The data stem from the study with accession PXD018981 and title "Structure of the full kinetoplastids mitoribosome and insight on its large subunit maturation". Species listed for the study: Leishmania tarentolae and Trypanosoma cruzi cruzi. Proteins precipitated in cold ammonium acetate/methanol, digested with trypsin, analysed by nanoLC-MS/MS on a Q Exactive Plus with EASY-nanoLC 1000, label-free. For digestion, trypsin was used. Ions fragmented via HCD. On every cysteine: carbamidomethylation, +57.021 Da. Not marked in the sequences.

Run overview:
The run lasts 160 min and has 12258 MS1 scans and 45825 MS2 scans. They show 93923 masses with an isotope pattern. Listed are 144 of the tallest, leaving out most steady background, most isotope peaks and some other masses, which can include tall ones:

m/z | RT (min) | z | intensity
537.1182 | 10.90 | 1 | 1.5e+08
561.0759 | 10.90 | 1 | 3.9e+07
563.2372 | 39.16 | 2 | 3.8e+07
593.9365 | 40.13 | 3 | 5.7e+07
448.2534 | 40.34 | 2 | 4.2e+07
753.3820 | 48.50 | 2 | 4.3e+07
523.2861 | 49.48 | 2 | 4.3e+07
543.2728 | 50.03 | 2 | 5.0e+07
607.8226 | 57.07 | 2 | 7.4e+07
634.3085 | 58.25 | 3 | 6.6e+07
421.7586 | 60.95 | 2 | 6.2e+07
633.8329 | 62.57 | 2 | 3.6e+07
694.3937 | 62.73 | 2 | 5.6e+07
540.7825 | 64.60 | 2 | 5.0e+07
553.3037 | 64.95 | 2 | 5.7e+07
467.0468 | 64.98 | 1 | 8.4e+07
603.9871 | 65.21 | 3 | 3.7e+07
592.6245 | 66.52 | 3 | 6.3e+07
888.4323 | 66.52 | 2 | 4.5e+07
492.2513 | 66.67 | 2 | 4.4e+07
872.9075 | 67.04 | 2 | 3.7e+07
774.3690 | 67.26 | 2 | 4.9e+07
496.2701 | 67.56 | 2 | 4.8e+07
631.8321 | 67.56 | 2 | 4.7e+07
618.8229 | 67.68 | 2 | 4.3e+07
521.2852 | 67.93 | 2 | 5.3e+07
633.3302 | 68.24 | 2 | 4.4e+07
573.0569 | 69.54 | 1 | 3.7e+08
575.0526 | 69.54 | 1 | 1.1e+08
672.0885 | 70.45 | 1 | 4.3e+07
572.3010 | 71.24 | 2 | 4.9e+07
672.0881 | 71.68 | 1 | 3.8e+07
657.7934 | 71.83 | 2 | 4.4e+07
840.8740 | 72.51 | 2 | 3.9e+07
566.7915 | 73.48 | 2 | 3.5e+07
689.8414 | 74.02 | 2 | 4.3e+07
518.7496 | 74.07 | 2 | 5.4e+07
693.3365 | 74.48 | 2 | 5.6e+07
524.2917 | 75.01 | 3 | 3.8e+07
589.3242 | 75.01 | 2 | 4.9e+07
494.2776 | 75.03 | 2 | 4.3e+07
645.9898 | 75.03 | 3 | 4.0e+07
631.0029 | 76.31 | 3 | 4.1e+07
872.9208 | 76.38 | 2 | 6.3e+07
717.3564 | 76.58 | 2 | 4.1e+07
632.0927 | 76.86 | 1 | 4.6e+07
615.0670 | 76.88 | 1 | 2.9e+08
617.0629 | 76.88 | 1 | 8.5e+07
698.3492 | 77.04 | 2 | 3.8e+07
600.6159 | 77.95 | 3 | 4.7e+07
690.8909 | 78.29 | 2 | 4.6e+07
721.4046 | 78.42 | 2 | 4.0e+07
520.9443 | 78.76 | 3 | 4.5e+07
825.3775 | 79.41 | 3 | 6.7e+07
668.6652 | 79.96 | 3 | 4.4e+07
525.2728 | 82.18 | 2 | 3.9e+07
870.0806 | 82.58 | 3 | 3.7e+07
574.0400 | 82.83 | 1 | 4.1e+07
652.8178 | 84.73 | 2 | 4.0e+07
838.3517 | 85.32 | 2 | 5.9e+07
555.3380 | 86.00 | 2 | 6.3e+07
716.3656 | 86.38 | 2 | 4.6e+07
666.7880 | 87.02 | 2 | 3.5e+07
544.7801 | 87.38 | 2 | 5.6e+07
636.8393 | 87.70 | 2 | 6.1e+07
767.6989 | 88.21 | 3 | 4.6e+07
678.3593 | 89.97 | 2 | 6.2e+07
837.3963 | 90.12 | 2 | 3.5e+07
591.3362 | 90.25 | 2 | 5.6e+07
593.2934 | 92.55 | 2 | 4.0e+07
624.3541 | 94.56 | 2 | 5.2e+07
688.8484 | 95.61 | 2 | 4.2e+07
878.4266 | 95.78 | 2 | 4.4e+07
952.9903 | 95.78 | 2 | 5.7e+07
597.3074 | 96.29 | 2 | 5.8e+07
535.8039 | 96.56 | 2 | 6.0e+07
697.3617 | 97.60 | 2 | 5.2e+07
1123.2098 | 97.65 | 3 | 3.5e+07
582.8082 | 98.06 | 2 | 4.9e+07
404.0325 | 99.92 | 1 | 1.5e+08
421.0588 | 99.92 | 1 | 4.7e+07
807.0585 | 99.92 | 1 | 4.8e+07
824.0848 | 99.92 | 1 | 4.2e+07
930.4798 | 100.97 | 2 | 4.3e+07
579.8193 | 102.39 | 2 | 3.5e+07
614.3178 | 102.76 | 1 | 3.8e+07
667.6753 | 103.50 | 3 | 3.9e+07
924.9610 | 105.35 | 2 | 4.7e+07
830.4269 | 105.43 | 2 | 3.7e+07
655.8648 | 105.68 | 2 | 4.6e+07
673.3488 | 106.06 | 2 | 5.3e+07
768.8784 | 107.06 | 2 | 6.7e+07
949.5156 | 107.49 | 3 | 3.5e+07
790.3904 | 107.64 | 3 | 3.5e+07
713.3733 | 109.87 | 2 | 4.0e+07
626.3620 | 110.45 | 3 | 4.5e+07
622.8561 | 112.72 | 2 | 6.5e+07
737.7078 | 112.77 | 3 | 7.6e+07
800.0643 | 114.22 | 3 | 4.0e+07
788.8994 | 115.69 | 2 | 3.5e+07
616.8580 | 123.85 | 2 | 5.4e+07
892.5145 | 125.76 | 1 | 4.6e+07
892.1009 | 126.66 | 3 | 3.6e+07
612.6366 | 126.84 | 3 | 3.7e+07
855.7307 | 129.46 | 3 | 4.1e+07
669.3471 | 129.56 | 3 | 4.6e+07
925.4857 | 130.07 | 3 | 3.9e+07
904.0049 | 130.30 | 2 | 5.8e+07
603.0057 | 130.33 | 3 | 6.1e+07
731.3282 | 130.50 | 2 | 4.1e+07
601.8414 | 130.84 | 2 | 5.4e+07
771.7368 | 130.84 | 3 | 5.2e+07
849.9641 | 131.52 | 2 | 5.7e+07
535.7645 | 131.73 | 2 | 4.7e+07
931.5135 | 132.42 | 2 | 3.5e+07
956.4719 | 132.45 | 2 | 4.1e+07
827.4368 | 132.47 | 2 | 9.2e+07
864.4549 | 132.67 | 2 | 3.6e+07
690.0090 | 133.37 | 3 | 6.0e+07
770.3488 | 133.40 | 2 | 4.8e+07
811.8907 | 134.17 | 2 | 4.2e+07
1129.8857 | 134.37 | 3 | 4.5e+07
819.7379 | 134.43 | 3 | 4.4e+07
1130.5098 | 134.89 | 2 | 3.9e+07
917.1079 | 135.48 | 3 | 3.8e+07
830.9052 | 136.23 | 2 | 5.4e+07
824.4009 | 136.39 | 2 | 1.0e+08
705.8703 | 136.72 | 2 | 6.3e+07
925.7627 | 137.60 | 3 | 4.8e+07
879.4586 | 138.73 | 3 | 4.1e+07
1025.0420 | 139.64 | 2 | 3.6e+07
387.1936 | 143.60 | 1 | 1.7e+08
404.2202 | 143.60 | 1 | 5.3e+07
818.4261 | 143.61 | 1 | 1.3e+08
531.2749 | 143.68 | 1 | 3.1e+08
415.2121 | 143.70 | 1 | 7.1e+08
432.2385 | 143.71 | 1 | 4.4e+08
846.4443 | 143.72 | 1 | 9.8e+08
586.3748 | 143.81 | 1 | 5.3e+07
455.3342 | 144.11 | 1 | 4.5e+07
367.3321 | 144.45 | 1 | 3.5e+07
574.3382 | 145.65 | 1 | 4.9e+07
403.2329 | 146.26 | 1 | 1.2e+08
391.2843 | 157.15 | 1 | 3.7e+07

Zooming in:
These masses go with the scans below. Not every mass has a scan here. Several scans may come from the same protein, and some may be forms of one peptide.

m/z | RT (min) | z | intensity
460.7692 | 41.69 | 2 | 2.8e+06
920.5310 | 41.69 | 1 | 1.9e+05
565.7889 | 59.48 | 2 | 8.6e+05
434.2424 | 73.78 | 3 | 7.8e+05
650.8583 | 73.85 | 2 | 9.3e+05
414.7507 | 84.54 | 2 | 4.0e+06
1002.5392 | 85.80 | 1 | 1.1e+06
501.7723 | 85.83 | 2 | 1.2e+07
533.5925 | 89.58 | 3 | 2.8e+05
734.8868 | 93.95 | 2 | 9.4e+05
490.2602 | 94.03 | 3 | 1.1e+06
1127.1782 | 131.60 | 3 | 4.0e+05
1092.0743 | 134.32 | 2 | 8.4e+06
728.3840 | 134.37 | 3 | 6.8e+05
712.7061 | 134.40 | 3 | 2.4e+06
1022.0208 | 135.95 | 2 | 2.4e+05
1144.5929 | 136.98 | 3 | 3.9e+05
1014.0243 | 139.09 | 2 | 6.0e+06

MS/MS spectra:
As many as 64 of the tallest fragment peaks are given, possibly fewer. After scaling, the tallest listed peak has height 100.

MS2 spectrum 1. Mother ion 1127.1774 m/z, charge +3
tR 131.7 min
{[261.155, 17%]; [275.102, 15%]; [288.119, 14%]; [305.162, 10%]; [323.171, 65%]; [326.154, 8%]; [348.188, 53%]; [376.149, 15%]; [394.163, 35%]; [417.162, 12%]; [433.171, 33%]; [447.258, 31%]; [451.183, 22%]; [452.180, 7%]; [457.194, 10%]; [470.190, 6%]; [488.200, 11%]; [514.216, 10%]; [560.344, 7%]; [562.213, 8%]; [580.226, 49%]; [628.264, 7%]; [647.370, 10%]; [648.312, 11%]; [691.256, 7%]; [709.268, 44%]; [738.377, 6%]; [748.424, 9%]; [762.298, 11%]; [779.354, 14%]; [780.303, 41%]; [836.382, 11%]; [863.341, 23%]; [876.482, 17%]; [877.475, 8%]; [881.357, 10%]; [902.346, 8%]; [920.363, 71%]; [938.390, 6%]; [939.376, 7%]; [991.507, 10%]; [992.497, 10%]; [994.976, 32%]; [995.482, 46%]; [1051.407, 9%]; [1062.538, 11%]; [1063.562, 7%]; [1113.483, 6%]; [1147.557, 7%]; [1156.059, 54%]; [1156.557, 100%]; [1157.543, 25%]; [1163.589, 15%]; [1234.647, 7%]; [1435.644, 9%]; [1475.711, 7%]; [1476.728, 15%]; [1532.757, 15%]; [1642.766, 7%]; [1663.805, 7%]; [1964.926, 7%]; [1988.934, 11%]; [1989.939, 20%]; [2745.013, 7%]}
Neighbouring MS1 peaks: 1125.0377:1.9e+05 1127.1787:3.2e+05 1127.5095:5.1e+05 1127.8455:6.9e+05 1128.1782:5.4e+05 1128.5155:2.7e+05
Sequence: (ac)-SYTGEEATGMPPQPPMMGPGSATADQTSIVSGGK, probability 99%
Annotation: 261.155: y3, 275.102: b2-H2O, 288.119: internal-TGE, 323.171: internal-PPQ, 326.154: internal-MPP, 348.188: y4, 376.149: b3-H2O, 394.163: b3, 417.162: internal-TGEE, 433.171: b4-H2O, 447.258: y5, 451.183: b4, 457.194: internal-PPMM, 514.216: internal-PPMMG, 560.344: y6, 562.213: b5-H2O, 580.226: b5, 647.370: y7, 691.256: b6-H2O, 709.268: b6, 738.377: y16²⁺, 748.424: y8, 762.298: b7-H2O, 780.303: b7, 863.341: b8-H2O, 876.482: y9, 881.357: b8, 920.363: b9-H2O, 938.390: b9, 991.507: y10, 994.976: y21²⁺, 995.482: y21²⁺ iso1, 1051.407: b10-H2O, 1062.538: y11, 1147.557: y24-NH3²⁺, 1156.059: y24²⁺, 1156.557: y24²⁺ iso1, 1163.589: y12, 1234.647: y13, 1475.711: y16, 1532.757: y17, 1663.805: y18, 1988.934: y21, 1989.939: y21 iso1

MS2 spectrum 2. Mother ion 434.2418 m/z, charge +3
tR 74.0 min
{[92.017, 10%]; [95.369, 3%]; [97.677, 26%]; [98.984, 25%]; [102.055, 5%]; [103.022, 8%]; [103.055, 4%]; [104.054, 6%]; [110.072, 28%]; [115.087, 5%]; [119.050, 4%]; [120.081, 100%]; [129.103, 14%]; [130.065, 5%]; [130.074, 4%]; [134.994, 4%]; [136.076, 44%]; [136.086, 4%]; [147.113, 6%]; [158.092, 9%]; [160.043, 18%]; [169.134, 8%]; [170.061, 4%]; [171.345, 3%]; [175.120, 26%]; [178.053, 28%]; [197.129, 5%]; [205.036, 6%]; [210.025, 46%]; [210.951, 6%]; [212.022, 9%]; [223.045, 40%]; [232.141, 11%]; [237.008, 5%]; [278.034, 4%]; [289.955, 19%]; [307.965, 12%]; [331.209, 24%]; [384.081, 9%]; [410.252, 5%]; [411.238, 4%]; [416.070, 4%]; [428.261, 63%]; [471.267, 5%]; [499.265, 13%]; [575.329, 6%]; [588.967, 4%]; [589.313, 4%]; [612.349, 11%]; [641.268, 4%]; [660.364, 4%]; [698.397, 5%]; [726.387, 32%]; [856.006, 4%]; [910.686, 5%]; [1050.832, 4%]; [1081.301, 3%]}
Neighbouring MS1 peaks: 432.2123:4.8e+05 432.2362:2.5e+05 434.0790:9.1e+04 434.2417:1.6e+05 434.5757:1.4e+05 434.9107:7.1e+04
Sequence: AARAELNFPVGR, probability 99%
Annotation: 102.055: imm E, 115.087: a2, 120.081: imm F, 158.092: y1-NH3, 175.120: y1, 232.141: y2, 331.209: y3, 410.252: y4-H2O, 411.238: y4-NH3, 428.261: y4, 471.267: a5, 499.265: b5, 575.329: y5, 612.349: b6, 698.397: a7, 726.387: b7

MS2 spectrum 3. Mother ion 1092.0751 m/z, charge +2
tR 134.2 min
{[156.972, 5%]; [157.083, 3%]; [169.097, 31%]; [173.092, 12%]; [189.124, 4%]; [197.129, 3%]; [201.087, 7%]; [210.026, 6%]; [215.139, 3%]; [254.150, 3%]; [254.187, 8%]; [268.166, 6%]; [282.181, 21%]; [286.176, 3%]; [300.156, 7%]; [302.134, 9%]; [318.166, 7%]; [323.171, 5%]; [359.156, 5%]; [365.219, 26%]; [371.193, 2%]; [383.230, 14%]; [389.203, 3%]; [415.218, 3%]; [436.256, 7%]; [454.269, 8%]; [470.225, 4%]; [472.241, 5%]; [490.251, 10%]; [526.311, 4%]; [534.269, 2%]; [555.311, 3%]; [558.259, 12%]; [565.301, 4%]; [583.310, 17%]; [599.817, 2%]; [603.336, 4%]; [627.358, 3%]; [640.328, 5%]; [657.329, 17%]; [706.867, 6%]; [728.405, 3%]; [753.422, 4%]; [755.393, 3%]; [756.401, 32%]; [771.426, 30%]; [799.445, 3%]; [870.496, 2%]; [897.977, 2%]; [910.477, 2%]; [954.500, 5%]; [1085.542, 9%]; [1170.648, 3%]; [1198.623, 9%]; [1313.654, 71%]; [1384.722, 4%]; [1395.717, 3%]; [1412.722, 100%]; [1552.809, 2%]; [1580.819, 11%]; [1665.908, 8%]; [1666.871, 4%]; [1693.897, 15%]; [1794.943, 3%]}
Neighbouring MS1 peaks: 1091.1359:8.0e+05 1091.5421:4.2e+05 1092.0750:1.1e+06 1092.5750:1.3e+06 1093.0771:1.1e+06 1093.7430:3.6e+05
Sequence: RAGLQTEPTMLDVPAITAEGI, probability 99%
Annotation: 169.097: internal-PA, 173.092: internal-TA, 189.124: y2, 197.129: internal-VP, 201.087: internal-AE, 215.139: internal-IT, 268.166: internal-VPA, 282.181: internal-PAI, 286.176: internal-AIT, 300.156: y3-H2O, 302.134: internal-TAE, 318.166: y3, 359.156: internal-QTE, 371.193: y4-H2O, 383.230: internal-PAIT, 389.203: y4, 415.218: internal-ITAE, 454.269: internal-PAITA, 472.241: y5-H2O, 490.251: y5, 526.311: b5, 534.269: b10-H2O²⁺, 558.259: internal-PTMLD, 583.310: internal-PAITAE, 599.817: b11²⁺, 603.336: y6, 627.358: b6, 657.329: b12²⁺, 706.867: b13²⁺, 728.405: a7, 753.422: y8-H2O, 755.393: b14²⁺, 756.401: b7, 771.426: y8, 870.496: y9, 897.977: b17²⁺, 954.500: b9, 1085.542: b10, 1198.623: b11, 1313.654: b12, 1384.722: a13, 1412.722: b13, 1552.809: a15, 1580.819: b15, 1665.908: a16, 1693.897: b16, 1794.943: b17

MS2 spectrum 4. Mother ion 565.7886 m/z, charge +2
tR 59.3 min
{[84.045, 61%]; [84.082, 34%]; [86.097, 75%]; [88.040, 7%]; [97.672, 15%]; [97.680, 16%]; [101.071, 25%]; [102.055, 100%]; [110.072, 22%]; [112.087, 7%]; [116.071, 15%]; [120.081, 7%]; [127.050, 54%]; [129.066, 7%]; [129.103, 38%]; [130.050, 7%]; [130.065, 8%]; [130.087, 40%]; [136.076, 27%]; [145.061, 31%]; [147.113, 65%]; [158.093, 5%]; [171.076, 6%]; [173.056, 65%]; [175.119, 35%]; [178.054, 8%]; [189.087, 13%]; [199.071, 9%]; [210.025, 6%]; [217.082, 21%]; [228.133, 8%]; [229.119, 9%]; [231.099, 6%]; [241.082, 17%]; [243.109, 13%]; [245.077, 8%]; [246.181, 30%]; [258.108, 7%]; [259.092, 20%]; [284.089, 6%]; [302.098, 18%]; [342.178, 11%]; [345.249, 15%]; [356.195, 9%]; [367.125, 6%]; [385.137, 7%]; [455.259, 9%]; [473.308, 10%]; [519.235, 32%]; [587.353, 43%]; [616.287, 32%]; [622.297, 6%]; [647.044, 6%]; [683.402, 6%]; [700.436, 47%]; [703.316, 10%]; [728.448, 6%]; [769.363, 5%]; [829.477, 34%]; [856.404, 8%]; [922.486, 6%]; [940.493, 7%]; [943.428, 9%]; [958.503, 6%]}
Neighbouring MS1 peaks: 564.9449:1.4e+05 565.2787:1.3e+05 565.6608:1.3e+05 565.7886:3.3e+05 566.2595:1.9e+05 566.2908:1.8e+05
Sequence: GDEELNQVVK, probability 99%
Annotation: 84.045: imm E-H2O, 84.082: imm K-NH3, 86.097: imm L/I, 88.040: imm D, 101.071: imm Q, 102.055: imm E, 129.103: y1-H2O, 130.087: y1-NH3, 145.061: a2, 147.113: y1, 173.056: b2, 246.181: y2, 284.089: b3-H2O, 302.098: b3, 342.178: internal-NQV, 345.249: y3, 356.195: internal-LNQ, 455.259: internal-LNQV, 473.308: y4, 587.353: y5, 683.402: y6-NH3, 700.436: y6, 829.477: y7

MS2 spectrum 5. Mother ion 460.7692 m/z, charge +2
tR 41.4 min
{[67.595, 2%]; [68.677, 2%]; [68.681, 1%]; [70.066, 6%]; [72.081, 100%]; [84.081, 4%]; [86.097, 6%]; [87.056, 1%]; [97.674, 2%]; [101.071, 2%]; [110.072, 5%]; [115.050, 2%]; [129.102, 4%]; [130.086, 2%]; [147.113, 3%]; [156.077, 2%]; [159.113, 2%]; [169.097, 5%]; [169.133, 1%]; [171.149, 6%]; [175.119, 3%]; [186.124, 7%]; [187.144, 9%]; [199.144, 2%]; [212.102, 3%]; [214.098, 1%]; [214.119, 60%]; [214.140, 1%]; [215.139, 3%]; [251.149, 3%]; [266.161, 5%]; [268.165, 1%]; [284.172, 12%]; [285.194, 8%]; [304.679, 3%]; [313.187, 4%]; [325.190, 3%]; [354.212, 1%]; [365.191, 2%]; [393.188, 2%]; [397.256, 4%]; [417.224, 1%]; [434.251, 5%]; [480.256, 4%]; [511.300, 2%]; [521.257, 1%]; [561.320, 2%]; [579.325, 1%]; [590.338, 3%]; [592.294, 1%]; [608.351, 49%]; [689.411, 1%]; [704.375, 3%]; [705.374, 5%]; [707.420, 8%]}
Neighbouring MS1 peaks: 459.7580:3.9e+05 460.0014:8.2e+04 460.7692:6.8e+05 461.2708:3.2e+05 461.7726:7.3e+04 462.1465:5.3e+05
Sequence: GGVVPNLHK, probability 99%
Annotation: 70.066: imm P, 72.081: imm V, 84.081: imm K-NH3, 86.097: imm L/I, 87.056: a2, 110.072: imm H, 115.050: b2, 129.102: y1-H2O, 130.086: y1-NH3, 147.113: y1, 171.149: internal-VV-CO, 186.124: a3, 199.144: internal-VV, 212.102: internal-PN, 214.119: b3, 251.149: internal-LH, 266.161: y2-H2O, 284.172: y2, 285.194: a4, 304.679: y5²⁺, 313.187: b4, 325.190: internal-PNL, 354.212: y6²⁺, 365.191: internal-NLH, 397.256: y3, 511.300: y4, 608.351: y5, 707.420: y6

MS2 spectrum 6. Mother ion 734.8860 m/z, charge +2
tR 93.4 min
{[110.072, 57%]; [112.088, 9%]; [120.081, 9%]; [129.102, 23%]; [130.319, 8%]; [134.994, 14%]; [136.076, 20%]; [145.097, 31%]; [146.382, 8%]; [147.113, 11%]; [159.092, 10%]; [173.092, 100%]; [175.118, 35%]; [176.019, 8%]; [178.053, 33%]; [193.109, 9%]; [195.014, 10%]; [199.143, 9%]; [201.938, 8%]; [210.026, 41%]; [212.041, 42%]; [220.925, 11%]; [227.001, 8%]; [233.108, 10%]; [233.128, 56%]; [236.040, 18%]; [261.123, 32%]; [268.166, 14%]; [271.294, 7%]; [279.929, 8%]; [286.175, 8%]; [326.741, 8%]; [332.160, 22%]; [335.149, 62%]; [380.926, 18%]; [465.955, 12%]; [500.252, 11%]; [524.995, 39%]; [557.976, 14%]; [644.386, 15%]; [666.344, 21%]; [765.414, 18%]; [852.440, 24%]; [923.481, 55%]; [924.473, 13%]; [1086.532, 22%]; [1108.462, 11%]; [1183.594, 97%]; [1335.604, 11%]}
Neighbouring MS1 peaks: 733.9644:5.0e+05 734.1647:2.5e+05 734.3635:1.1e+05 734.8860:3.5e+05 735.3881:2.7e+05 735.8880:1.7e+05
Sequence: TAIPYASVMTMKR, probability 99%
Annotation: 112.088: imm R-NH3, 136.076: imm Y, 145.097: a2, 173.092: b2, 175.118: y1, 268.166: b3-H2O, 286.175: b3, 332.160: internal-PYA, 666.344: y5, 765.414: y6, 852.440: y7, 923.481: y8, 1086.532: y9, 1183.594: y10

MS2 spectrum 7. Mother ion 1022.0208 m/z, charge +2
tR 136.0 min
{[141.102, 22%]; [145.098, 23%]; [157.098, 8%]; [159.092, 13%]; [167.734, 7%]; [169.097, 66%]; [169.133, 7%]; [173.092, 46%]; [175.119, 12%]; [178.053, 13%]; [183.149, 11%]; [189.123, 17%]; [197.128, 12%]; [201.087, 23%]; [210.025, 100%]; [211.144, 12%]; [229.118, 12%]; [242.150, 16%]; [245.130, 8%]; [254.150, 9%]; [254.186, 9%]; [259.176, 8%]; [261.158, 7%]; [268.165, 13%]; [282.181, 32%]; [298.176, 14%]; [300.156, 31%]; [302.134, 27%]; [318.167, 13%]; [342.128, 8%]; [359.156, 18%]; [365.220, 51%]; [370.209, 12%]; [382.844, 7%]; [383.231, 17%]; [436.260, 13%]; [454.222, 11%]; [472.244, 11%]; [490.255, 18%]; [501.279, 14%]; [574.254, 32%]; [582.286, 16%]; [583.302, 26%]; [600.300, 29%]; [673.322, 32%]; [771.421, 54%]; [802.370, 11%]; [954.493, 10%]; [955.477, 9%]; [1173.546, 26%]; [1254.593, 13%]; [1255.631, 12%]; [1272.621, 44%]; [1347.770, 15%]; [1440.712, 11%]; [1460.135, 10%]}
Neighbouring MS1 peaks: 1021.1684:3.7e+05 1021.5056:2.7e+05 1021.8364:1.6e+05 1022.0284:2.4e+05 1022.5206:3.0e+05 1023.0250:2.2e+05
Relative to scan 3, this peptide measures about 140.11 Da lighter. The peaks in common include that scan's y2, y3, y5 and y8. Shifted by that mass: that scan's b12 to 1173.546 (b11 here), b13 to 1272.621 (b12 here), b15 to 1440.712 (b14 here).
Sequence: AGLQTEPTM(ox)LDVPAITAEGI, probability 90%
Annotation: 189.123: y2, 242.150: b3, 268.165: internal-VPA, 282.181: internal-PAI, 300.156: y3-H2O, 302.134: internal-TAE, 318.167: y3, 359.156: internal-QTE, 370.209: b4, 383.231: internal-PAIT, 472.244: y5-H2O, 490.255: y5, 574.254: internal-PTM(ox)LD, 582.286: b6-H2O, 600.300: b6, 673.322: internal-PTM(ox)LDV, 771.421: y8, 1173.546: b11, 1254.593: b12-H2O, 1272.621: b12, 1440.712: b14

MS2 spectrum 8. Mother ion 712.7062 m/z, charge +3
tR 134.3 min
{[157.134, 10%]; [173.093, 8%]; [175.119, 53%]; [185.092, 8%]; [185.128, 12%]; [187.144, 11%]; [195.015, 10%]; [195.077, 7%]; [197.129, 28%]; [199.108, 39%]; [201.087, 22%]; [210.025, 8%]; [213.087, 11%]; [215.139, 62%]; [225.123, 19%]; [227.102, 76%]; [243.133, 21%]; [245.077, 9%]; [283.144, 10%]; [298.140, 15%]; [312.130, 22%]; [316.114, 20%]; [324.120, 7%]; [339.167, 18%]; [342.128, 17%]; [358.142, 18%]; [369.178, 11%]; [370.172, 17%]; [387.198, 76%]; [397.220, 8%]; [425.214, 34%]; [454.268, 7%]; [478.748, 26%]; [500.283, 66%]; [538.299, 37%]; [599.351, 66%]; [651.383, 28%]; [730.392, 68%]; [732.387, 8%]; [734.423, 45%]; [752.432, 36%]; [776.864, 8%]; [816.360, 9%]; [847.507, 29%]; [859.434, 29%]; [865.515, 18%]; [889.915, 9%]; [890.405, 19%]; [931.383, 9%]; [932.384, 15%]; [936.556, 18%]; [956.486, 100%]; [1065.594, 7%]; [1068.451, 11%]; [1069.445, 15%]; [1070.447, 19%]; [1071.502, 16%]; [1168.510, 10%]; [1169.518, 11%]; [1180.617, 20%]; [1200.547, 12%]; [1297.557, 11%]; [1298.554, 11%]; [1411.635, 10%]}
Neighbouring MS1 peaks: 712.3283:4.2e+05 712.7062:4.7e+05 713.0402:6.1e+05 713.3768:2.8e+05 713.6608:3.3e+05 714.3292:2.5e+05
Sequence: SSHLLLTLAEDPEMVLPDR, probability 50%; SSHLILTLAEDPEMVLPDR, probability 50%
I/L variants: identical fragment masses.
Annotation, assuming the first: 157.134: internal-LA-CO, 173.093: internal-AE-CO, 175.119: y1, 185.092: internal-DP-CO, 185.128: internal-LA, 187.144: internal-LT-CO, 197.129: internal-LT-H2O, 199.108: internal-PE-CO, 201.087: internal-AE, 213.087: internal-DP, 215.139: internal-LT, 227.102: internal-PE, 245.077: internal-ED, 312.130: b3, 316.114: internal-AED, 324.120: internal-EDP-H2O, 342.128: internal-EDP, 358.142: internal-PEM, 370.172: y3-NH3, 387.198: y3, 397.220: a4, 425.214: b4, 478.748: y8²⁺, 500.283: y4, 538.299: b5, 599.351: y5, 651.383: b6, 730.392: y6, 734.423: b7-H2O, 752.432: b7, 847.507: b8-H2O, 859.434: y7, 865.515: b8, 936.556: b9, 956.486: y8, 1065.594: b10, 1180.617: b11, 1200.547: y10

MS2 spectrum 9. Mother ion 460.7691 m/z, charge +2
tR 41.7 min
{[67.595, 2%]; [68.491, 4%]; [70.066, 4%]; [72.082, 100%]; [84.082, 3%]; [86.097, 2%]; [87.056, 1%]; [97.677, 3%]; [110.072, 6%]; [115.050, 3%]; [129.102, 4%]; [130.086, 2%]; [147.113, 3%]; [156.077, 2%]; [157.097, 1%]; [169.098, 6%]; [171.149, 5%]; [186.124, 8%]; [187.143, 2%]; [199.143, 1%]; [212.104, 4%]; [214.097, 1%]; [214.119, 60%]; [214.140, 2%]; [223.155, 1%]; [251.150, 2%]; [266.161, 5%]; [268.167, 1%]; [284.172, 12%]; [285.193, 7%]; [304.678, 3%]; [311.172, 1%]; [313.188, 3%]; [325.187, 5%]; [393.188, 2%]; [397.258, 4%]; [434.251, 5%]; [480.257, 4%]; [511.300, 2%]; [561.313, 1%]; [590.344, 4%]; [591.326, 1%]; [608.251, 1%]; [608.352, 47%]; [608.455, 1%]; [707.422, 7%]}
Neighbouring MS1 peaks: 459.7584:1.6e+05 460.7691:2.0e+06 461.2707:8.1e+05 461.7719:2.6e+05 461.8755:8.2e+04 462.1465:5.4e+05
The same precursor as scan 5 and at about the same time. The peaks in common include that scan's b4, y1, y2, y3, y4, y5, y5²⁺ and y6.
Sequence: GGVVPNLHK, probability 99%
Annotation: 70.066: imm P, 72.082: imm V, 84.082: imm K-NH3, 86.097: imm L/I, 87.056: a2, 110.072: imm H, 115.050: b2, 129.102: y1-H2O, 130.086: y1-NH3, 147.113: y1, 157.097: internal-GV, 171.149: internal-VV-CO, 186.124: a3, 199.143: internal-VV, 212.104: internal-PN, 214.119: b3, 223.155: internal-LH-CO, 251.150: internal-LH, 266.161: y2-H2O, 284.172: y2, 285.193: a4, 304.678: y5²⁺, 311.172: internal-VPN, 313.188: b4, 325.187: internal-PNL, 397.258: y3, 511.300: y4, 591.326: y5-NH3, 608.352: y5, 707.422: y6

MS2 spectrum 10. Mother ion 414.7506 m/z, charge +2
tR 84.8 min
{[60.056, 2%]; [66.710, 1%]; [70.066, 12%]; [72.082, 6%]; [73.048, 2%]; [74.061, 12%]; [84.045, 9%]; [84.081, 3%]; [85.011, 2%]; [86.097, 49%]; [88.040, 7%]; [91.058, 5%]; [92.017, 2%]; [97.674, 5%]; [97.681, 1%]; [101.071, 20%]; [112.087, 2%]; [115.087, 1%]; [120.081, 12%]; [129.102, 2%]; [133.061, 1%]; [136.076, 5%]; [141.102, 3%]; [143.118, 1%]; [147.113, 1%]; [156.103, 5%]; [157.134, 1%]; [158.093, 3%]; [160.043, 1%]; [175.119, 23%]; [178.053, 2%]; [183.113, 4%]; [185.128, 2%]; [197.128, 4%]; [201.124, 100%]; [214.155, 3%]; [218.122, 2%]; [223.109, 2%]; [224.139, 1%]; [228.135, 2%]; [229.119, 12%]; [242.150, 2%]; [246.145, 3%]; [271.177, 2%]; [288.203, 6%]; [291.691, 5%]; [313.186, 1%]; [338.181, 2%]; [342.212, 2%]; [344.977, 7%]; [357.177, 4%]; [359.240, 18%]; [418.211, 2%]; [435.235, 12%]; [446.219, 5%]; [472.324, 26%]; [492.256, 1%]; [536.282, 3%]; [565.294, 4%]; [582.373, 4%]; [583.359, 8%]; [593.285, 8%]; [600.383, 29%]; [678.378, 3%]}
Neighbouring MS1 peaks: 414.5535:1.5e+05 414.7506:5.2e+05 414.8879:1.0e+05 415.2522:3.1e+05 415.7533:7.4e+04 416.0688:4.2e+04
Sequence: DLQLALR, probability 50%; DIQLALR, probability 50%
I/L variants: identical fragment masses.
Annotation, assuming the first: 84.045: imm Q-NH3, 86.097: imm L/I, 88.040: a1, 101.071: imm Q, 112.087: imm R-NH3, 157.134: internal-LA-CO, 158.093: y1-NH3, 175.119: y1, 185.128: internal-LA, 201.124: a2, 214.155: internal-LQ-CO, 229.119: b2, 242.150: internal-LQ, 271.177: y2-NH3, 288.203: y2, 313.186: internal-QLA, 342.212: y3-NH3, 357.177: b3, 359.240: y3, 472.324: y4, 583.359: y5-NH3, 600.383: y5
Probable co-eluting peptide: RMTGFLTPYR, charge 3, m/z 414.55; its peaks: 338.181: y2, 435.235: y3, 446.219: b4, 536.282: y4, 593.285: b5

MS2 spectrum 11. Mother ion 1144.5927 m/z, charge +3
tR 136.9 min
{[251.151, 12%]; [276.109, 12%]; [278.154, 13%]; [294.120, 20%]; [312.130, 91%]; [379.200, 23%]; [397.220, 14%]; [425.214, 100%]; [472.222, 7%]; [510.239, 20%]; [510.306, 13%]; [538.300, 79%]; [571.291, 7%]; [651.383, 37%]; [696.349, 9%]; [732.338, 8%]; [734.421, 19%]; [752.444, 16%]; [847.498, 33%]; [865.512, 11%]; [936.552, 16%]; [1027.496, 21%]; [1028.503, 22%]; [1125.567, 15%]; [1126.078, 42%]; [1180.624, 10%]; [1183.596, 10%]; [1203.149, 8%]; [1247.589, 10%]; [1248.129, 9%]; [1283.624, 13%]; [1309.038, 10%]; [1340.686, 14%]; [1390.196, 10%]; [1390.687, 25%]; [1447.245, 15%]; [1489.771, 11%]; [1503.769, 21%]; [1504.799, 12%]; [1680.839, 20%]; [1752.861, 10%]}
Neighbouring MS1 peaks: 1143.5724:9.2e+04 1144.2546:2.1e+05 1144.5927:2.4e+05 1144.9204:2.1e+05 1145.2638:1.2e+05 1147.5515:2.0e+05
Sequence: SSHLLLTLAEDPEMVLPDRTAIPYASVMTMK as its M+2 isotope, probability 90%
Annotation: 251.151: internal-HL, 278.154: y2, 294.120: b3-H2O, 312.130: b3, 379.200: y3, 397.220: a4, 425.214: b4, 510.239: y4, 510.306: a5, 538.300: b5, 651.383: b6, 696.349: y6, 734.421: b7-H2O, 752.444: b7, 847.498: b8-H2O, 865.512: b8, 936.552: b9, 1027.496: y9, 1028.503: y9 iso1, 1125.567: y20²⁺, 1126.078: y20²⁺ iso1, 1180.624: b11, 1247.589: y22²⁺, 1390.196: y25²⁺, 1390.687: y25²⁺ iso1, 1680.839: y15

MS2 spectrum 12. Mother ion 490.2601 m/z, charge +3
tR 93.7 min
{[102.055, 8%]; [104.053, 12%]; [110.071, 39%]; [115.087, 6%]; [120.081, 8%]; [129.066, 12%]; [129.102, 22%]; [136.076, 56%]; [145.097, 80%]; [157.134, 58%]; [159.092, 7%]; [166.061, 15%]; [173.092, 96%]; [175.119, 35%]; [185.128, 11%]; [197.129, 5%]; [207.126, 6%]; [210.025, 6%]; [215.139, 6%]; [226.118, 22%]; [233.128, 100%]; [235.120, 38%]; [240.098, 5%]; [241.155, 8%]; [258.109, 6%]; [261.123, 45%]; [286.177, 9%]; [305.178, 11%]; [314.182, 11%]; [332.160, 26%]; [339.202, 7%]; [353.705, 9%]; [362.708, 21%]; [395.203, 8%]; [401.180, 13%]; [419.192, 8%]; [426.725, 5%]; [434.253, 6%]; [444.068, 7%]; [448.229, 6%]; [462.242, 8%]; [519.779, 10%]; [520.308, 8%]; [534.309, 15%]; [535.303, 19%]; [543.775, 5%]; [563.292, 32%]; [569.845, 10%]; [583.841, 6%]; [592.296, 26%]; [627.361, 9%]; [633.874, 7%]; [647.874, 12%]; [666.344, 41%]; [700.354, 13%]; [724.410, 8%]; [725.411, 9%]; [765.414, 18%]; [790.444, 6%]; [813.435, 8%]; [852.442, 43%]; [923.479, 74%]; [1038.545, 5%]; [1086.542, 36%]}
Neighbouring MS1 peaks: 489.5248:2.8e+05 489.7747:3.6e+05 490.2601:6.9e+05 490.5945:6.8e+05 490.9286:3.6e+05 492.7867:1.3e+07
The same neutral mass as scan 6, in a different charge state and at about the same time. Shared peaks include that scan's b2, b3, y1, y5, y6, y7, y8 and y9.
Sequence: TAIPYASVMTMKR, probability 99%
Annotation: 104.053: imm M, 136.076: imm Y, 145.097: a2, 157.134: internal-AI-CO, 173.092: b2, 175.119: y1, 185.128: internal-AI, 233.128: internal-PY-CO, 261.123: internal-PY, 286.177: b3, 332.160: internal-PYA, 395.203: y10³⁺, 419.192: internal-PYAS, 426.725: y7²⁺, 434.253: y3, 462.242: y8²⁺, 535.303: y4, 543.775: y9²⁺, 592.296: y10²⁺, 666.344: y5, 765.414: y6, 852.442: y7, 923.479: y8, 1086.542: y9

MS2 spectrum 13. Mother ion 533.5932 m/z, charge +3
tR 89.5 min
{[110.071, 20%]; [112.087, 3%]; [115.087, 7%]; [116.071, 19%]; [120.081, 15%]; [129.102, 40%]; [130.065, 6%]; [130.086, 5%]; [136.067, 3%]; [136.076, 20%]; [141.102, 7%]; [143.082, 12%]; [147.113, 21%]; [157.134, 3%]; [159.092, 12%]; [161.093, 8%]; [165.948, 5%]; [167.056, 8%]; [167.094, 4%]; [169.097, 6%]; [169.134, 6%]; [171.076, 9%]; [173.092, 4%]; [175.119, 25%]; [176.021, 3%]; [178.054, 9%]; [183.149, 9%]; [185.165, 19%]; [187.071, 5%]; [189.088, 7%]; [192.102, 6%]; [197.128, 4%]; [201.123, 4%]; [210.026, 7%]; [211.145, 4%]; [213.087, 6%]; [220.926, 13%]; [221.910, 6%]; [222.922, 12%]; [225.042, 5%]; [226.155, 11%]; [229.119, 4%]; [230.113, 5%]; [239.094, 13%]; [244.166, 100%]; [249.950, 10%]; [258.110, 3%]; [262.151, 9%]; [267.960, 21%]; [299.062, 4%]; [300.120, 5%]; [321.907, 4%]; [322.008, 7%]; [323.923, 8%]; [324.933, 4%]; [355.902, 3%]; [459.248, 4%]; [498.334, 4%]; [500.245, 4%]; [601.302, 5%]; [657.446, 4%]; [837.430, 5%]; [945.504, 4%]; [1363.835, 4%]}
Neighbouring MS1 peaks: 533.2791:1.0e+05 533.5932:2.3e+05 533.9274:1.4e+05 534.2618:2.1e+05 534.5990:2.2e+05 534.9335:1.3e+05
Sequence: not identified

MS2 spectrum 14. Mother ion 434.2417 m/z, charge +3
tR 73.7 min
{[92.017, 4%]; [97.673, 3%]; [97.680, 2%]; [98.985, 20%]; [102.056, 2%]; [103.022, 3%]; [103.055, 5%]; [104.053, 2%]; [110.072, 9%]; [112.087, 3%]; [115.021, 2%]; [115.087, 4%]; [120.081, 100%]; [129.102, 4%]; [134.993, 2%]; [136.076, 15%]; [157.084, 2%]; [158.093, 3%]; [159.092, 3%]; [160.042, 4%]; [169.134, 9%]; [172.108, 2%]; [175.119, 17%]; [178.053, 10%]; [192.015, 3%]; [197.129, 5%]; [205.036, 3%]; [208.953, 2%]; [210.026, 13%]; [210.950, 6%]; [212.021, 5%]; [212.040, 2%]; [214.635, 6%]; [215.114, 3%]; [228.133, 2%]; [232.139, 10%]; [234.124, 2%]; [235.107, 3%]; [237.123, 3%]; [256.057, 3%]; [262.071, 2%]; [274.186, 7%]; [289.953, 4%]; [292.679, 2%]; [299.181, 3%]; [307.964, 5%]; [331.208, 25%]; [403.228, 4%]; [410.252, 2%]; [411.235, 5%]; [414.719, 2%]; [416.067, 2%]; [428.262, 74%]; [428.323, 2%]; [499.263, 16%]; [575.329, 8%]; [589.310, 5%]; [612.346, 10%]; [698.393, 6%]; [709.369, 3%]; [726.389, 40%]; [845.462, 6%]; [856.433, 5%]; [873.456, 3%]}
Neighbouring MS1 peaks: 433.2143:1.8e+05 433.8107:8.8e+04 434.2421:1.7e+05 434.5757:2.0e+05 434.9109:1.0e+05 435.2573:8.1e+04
Same precursor as scan 2 and at about the same time. The peaks in common include that scan's b5, b6, b7, y1, y2, y3, y4 and y5.
Sequence: AARAELNFPVGR, probability 99%
Annotation: 102.056: imm E, 112.087: imm R-NH3, 115.087: a2, 120.081: imm F, 158.093: y1-NH3, 169.134: internal-PV-CO, 175.119: y1, 197.129: internal-PV, 214.635: y4²⁺, 215.114: y2-NH3, 228.133: internal-LN, 232.139: y2, 299.181: b3, 331.208: y3, 410.252: y4-H2O, 411.235: y4-NH3, 428.262: y4, 499.263: b5, 575.329: y5, 612.346: b6, 698.393: a7, 709.369: b7-NH3, 726.389: b7, 845.462: a8, 856.433: b8-NH3, 873.456: b8

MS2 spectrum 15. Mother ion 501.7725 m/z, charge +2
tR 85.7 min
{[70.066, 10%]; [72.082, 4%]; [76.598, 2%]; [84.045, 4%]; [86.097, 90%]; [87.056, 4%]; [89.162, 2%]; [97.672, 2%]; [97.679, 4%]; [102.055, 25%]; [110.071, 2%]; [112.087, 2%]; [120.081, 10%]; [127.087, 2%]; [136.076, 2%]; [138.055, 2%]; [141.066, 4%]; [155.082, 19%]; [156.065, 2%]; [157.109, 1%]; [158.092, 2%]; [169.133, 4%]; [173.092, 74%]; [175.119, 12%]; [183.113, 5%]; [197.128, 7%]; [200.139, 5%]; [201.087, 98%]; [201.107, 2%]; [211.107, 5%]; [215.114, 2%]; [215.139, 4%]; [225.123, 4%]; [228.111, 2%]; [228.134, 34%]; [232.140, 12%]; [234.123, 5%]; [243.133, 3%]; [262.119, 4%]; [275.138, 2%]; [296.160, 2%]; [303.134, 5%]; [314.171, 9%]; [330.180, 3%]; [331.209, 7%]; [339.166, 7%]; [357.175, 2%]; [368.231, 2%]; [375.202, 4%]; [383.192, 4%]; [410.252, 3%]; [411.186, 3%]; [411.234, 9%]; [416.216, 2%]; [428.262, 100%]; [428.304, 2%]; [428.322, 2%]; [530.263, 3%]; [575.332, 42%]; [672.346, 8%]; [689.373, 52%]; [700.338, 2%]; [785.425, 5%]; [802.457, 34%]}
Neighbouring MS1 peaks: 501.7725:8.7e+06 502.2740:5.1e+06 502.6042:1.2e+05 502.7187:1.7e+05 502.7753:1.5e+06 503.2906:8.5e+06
Relative to scan 14, this peptide measures about 298.17 Da lighter. The peaks in common include scan 14's y1, y2, y3, y4 and y5. Moved by the same mass: scan 14's b5 to 201.087 (b2 here), b6 to 314.171 (b3 here).
Sequence: AELNFPVGR, probability 99%
Annotation: 70.066: imm P, 72.082: imm V, 84.045: imm E-H2O, 86.097: imm L/I, 87.056: imm N, 102.055: imm E, 112.087: imm R-NH3, 120.081: imm F, 157.109: y1-H2O, 158.092: y1-NH3, 169.133: internal-PV-CO, 173.092: a2, 175.119: y1, 197.128: internal-PV, 200.139: internal-LN-CO, 201.087: b2, 215.114: y2-NH3, 215.139: internal-EL-CO, 225.123: internal-EL-H2O, 228.134: internal-LN, 232.140: y2, 234.123: internal-NF-CO, 243.133: internal-EL, 262.119: internal-NF, 296.160: b3-H2O, 314.171: b3, 331.209: y3, 339.166: internal-ELN-H2O, 357.175: internal-ELN, 375.202: internal-LNF, 410.252: y4-H2O, 411.186: b4-NH3, 411.234: y4-NH3, 428.262: y4, 575.332: y5, 689.373: y6, 785.425: y7-NH3, 802.457: y7

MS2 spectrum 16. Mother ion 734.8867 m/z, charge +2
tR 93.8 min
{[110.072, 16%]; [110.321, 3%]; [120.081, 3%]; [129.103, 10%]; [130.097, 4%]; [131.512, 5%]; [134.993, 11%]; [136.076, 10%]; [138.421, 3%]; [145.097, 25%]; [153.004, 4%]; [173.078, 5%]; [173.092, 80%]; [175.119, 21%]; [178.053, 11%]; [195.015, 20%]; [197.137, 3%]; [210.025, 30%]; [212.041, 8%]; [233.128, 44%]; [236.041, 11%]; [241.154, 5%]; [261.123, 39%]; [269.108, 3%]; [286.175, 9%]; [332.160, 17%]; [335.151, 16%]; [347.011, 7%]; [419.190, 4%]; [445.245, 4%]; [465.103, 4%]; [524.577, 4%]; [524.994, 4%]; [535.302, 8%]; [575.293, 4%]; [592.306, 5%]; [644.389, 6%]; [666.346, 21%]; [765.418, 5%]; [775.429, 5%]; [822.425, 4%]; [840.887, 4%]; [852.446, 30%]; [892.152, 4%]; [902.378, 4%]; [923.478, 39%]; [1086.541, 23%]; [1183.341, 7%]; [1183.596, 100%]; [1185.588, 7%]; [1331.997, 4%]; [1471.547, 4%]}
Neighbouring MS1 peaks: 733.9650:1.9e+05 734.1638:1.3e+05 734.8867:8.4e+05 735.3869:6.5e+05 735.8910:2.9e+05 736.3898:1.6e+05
Same neutral mass as scan 12, in a different charge state and at about the same time. Recurring here: scan 12's y1, y4, y5, y6, y7, y8, y9 and y10²⁺.
Sequence: TAIPYASVMTMKR, probability 99%
Annotation: 136.076: imm Y, 145.097: a2, 173.092: b2, 175.119: y1, 233.128: internal-PY-CO, 261.123: internal-PY, 286.175: b3, 332.160: internal-PYA, 419.190: internal-PYAS, 445.245: internal-AIPY, 535.302: y4, 592.306: y10²⁺, 666.346: y5, 765.418: y6, 852.446: y7, 923.478: y8, 1086.541: y9, 1183.596: y10

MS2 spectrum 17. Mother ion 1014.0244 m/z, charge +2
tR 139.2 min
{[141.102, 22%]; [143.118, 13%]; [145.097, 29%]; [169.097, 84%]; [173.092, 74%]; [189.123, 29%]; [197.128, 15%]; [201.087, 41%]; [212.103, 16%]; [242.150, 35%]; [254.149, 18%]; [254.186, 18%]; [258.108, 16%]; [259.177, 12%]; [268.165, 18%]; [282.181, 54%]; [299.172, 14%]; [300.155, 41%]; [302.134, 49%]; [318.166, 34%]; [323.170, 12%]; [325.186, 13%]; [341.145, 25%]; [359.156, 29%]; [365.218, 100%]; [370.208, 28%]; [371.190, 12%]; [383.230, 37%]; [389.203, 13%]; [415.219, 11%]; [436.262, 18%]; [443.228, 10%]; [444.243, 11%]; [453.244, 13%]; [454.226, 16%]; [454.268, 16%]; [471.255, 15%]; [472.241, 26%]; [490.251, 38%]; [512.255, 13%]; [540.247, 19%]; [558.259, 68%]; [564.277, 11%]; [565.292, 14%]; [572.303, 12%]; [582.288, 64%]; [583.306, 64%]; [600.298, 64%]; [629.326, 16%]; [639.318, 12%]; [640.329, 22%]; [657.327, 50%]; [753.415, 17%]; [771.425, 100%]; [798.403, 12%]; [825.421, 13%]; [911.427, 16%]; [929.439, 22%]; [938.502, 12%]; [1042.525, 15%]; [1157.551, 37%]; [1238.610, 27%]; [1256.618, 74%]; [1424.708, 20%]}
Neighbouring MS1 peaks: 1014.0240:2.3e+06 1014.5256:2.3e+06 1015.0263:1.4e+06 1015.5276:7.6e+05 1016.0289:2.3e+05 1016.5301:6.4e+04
Compared with scan 7, this peptide measures about 15.99 Da lighter. The peaks in common include that scan's b3, b4, b6, y2, y3, y5 and y8. Shifted by that mass: that scan's b11 to 1157.551, b12 to 1256.618, b14 to 1424.708.
Sequence: AGLQTEPTMLDVPAITAEGI, probability 99%
Annotation: 141.102: internal-PA-CO, 145.097: internal-TA-CO, 169.097: internal-PA, 173.092: internal-TA, 189.123: y2, 197.128: internal-VP, 201.087: internal-AE, 242.150: b3, 258.108: internal-AEG, 268.165: internal-VPA, 282.181: internal-PAI, 299.172: internal-GLQ, 300.155: y3-H2O, 302.134: internal-TAE, 318.166: y3, 341.145: internal-QTE-H2O, 359.156: internal-QTE, 370.208: b4, 371.190: y4-H2O, 383.230: internal-PAIT, 389.203: y4, 415.219: internal-ITAE, 443.228: internal-PTML, 453.244: b5-H2O, 454.226: b5-NH3, 454.268: internal-PAITA, 471.255: b5, 472.241: y5-H2O, 490.251: y5, 558.259: internal-PTMLD, 572.303: a6, 582.288: b6-H2O, 583.306: internal-PAITAE, 600.298: b6, 657.327: internal-PTMLDV, 753.415: y8-H2O, 771.425: y8, 798.403: b8, 911.427: b9-H2O, 929.439: b9, 1042.525: b10, 1157.551: b11, 1238.610: b12-H2O, 1256.618: b12, 1424.708: b14

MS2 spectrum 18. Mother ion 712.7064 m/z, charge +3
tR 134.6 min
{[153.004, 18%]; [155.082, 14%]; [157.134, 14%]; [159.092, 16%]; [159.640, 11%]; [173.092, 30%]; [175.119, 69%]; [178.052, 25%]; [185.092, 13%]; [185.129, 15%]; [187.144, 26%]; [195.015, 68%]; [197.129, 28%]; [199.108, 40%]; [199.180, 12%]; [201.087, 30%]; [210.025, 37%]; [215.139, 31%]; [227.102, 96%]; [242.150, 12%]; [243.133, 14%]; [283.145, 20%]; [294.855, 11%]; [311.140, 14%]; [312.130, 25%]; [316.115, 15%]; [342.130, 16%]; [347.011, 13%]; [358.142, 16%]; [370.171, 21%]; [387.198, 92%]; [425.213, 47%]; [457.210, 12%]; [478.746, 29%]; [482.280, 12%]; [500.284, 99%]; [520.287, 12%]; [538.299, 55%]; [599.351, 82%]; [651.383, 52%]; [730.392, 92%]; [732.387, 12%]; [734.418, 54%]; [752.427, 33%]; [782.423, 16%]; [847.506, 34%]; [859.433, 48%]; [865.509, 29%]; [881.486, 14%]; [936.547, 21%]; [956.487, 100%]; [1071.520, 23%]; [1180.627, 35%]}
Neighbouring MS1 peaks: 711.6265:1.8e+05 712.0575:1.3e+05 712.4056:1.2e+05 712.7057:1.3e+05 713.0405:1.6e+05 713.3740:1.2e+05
Sequence: SSHLLLTLAEDPEMVLPDR, probability 50%; SSHLILTLAEDPEMVLPDR, probability 50%
I/L variants: identical fragment masses.
Annotation, assuming the first: 157.134: internal-LA-CO, 173.092: internal-AE-CO, 175.119: y1, 185.129: internal-LA, 187.144: internal-LT-CO, 197.129: internal-LT-H2O, 199.108: internal-PE-CO, 201.087: internal-AE, 215.139: internal-LT, 227.102: internal-PE, 312.130: b3, 316.115: internal-AED, 342.130: internal-EDP, 358.142: internal-PEM, 370.171: y3-NH3, 387.198: y3, 425.213: b4, 457.210: internal-PEMV, 478.746: y8²⁺, 500.284: y4, 520.287: b5-H2O, 538.299: b5, 599.351: y5, 651.383: b6, 730.392: y6, 734.418: b7-H2O, 752.427: b7, 847.506: b8-H2O, 859.433: y7, 865.509: b8, 936.547: b9, 956.487: y8, 1071.520: y9, 1180.627: b11

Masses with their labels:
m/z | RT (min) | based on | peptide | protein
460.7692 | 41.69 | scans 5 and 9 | GGVVPNLHK | Histone H2A (A0A640KDC8)
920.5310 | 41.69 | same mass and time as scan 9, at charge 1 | GGVVPNLHK | Histone H2A (A0A640KDC8)
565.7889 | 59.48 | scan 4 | GDEELNQVVK | Histone H2A (A0A640KDC8)
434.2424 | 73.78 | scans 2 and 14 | AARAELNFPVGR | Histone H2A (A0A640KDC8)
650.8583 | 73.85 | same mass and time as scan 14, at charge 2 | AARAELNFPVGR | Histone H2A (A0A640KDC8)
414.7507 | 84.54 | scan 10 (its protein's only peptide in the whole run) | DLQLALR (I or L uncertain) | Histone h3 (A0A640KE30) (rests on one peptide)
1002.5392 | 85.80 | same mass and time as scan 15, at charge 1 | AELNFPVGR | Histone H2A (A0A640KDC8)
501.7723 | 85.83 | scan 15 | AELNFPVGR | Histone H2A (A0A640KDC8)
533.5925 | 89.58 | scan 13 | unknown | -
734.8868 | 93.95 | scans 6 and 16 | TAIPYASVMTMKR | Ribosomal protein L22p/L17e (A0A640KFR6)
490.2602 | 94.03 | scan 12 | TAIPYASVMTMKR | Ribosomal protein L22p/L17e (A0A640KFR6)
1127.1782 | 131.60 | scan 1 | (ac)-SYTGEEATGMPPQPPMMGPGSATADQTSIVSGGK | Histone H2A (A0A640KDC8)
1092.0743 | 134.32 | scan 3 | RAGLQTEPTMLDVPAITAEGI | Ribosomal protein L22p/L17e (A0A640KFR6)
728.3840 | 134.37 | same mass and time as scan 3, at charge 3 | RAGLQTEPTMLDVPAITAEGI | Ribosomal protein L22p/L17e (A0A640KFR6)
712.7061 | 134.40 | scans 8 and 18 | SSHLLLTLAEDPEMVLPDR (I or L uncertain) | Ribosomal protein L22p/L17e (A0A640KFR6)
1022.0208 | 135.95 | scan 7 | AGLQTEPTM(ox)LDVPAITAEGI | Ribosomal protein L22p/L17e (A0A640KFR6)
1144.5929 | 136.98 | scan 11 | SSHLLLTLAEDPEMVLPDRTAIPYASVMTMK as its M+2 isotope | Ribosomal protein L22p/L17e (A0A640KFR6)
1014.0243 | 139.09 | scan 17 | AGLQTEPTMLDVPAITAEGI | Ribosomal protein L22p/L17e (A0A640KFR6)

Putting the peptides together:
- Scans 1, 2, 4, 5, 9, 14 and 15: 5 peptides of Histone H2A (LtaPh_1703000, A0A640KDC8). These scans cover residues 2-35, 67-78, 139-148 and 154-162 of its 177 residues.
- Scans 3, 6, 7, 8, 11, 12, 16, 17 and 18: 5 peptides of Ribosomal protein L22p/L17e (LtaPh_2208300, A0A640KFR6). These scans cover residues 228-279 of its 279 residues.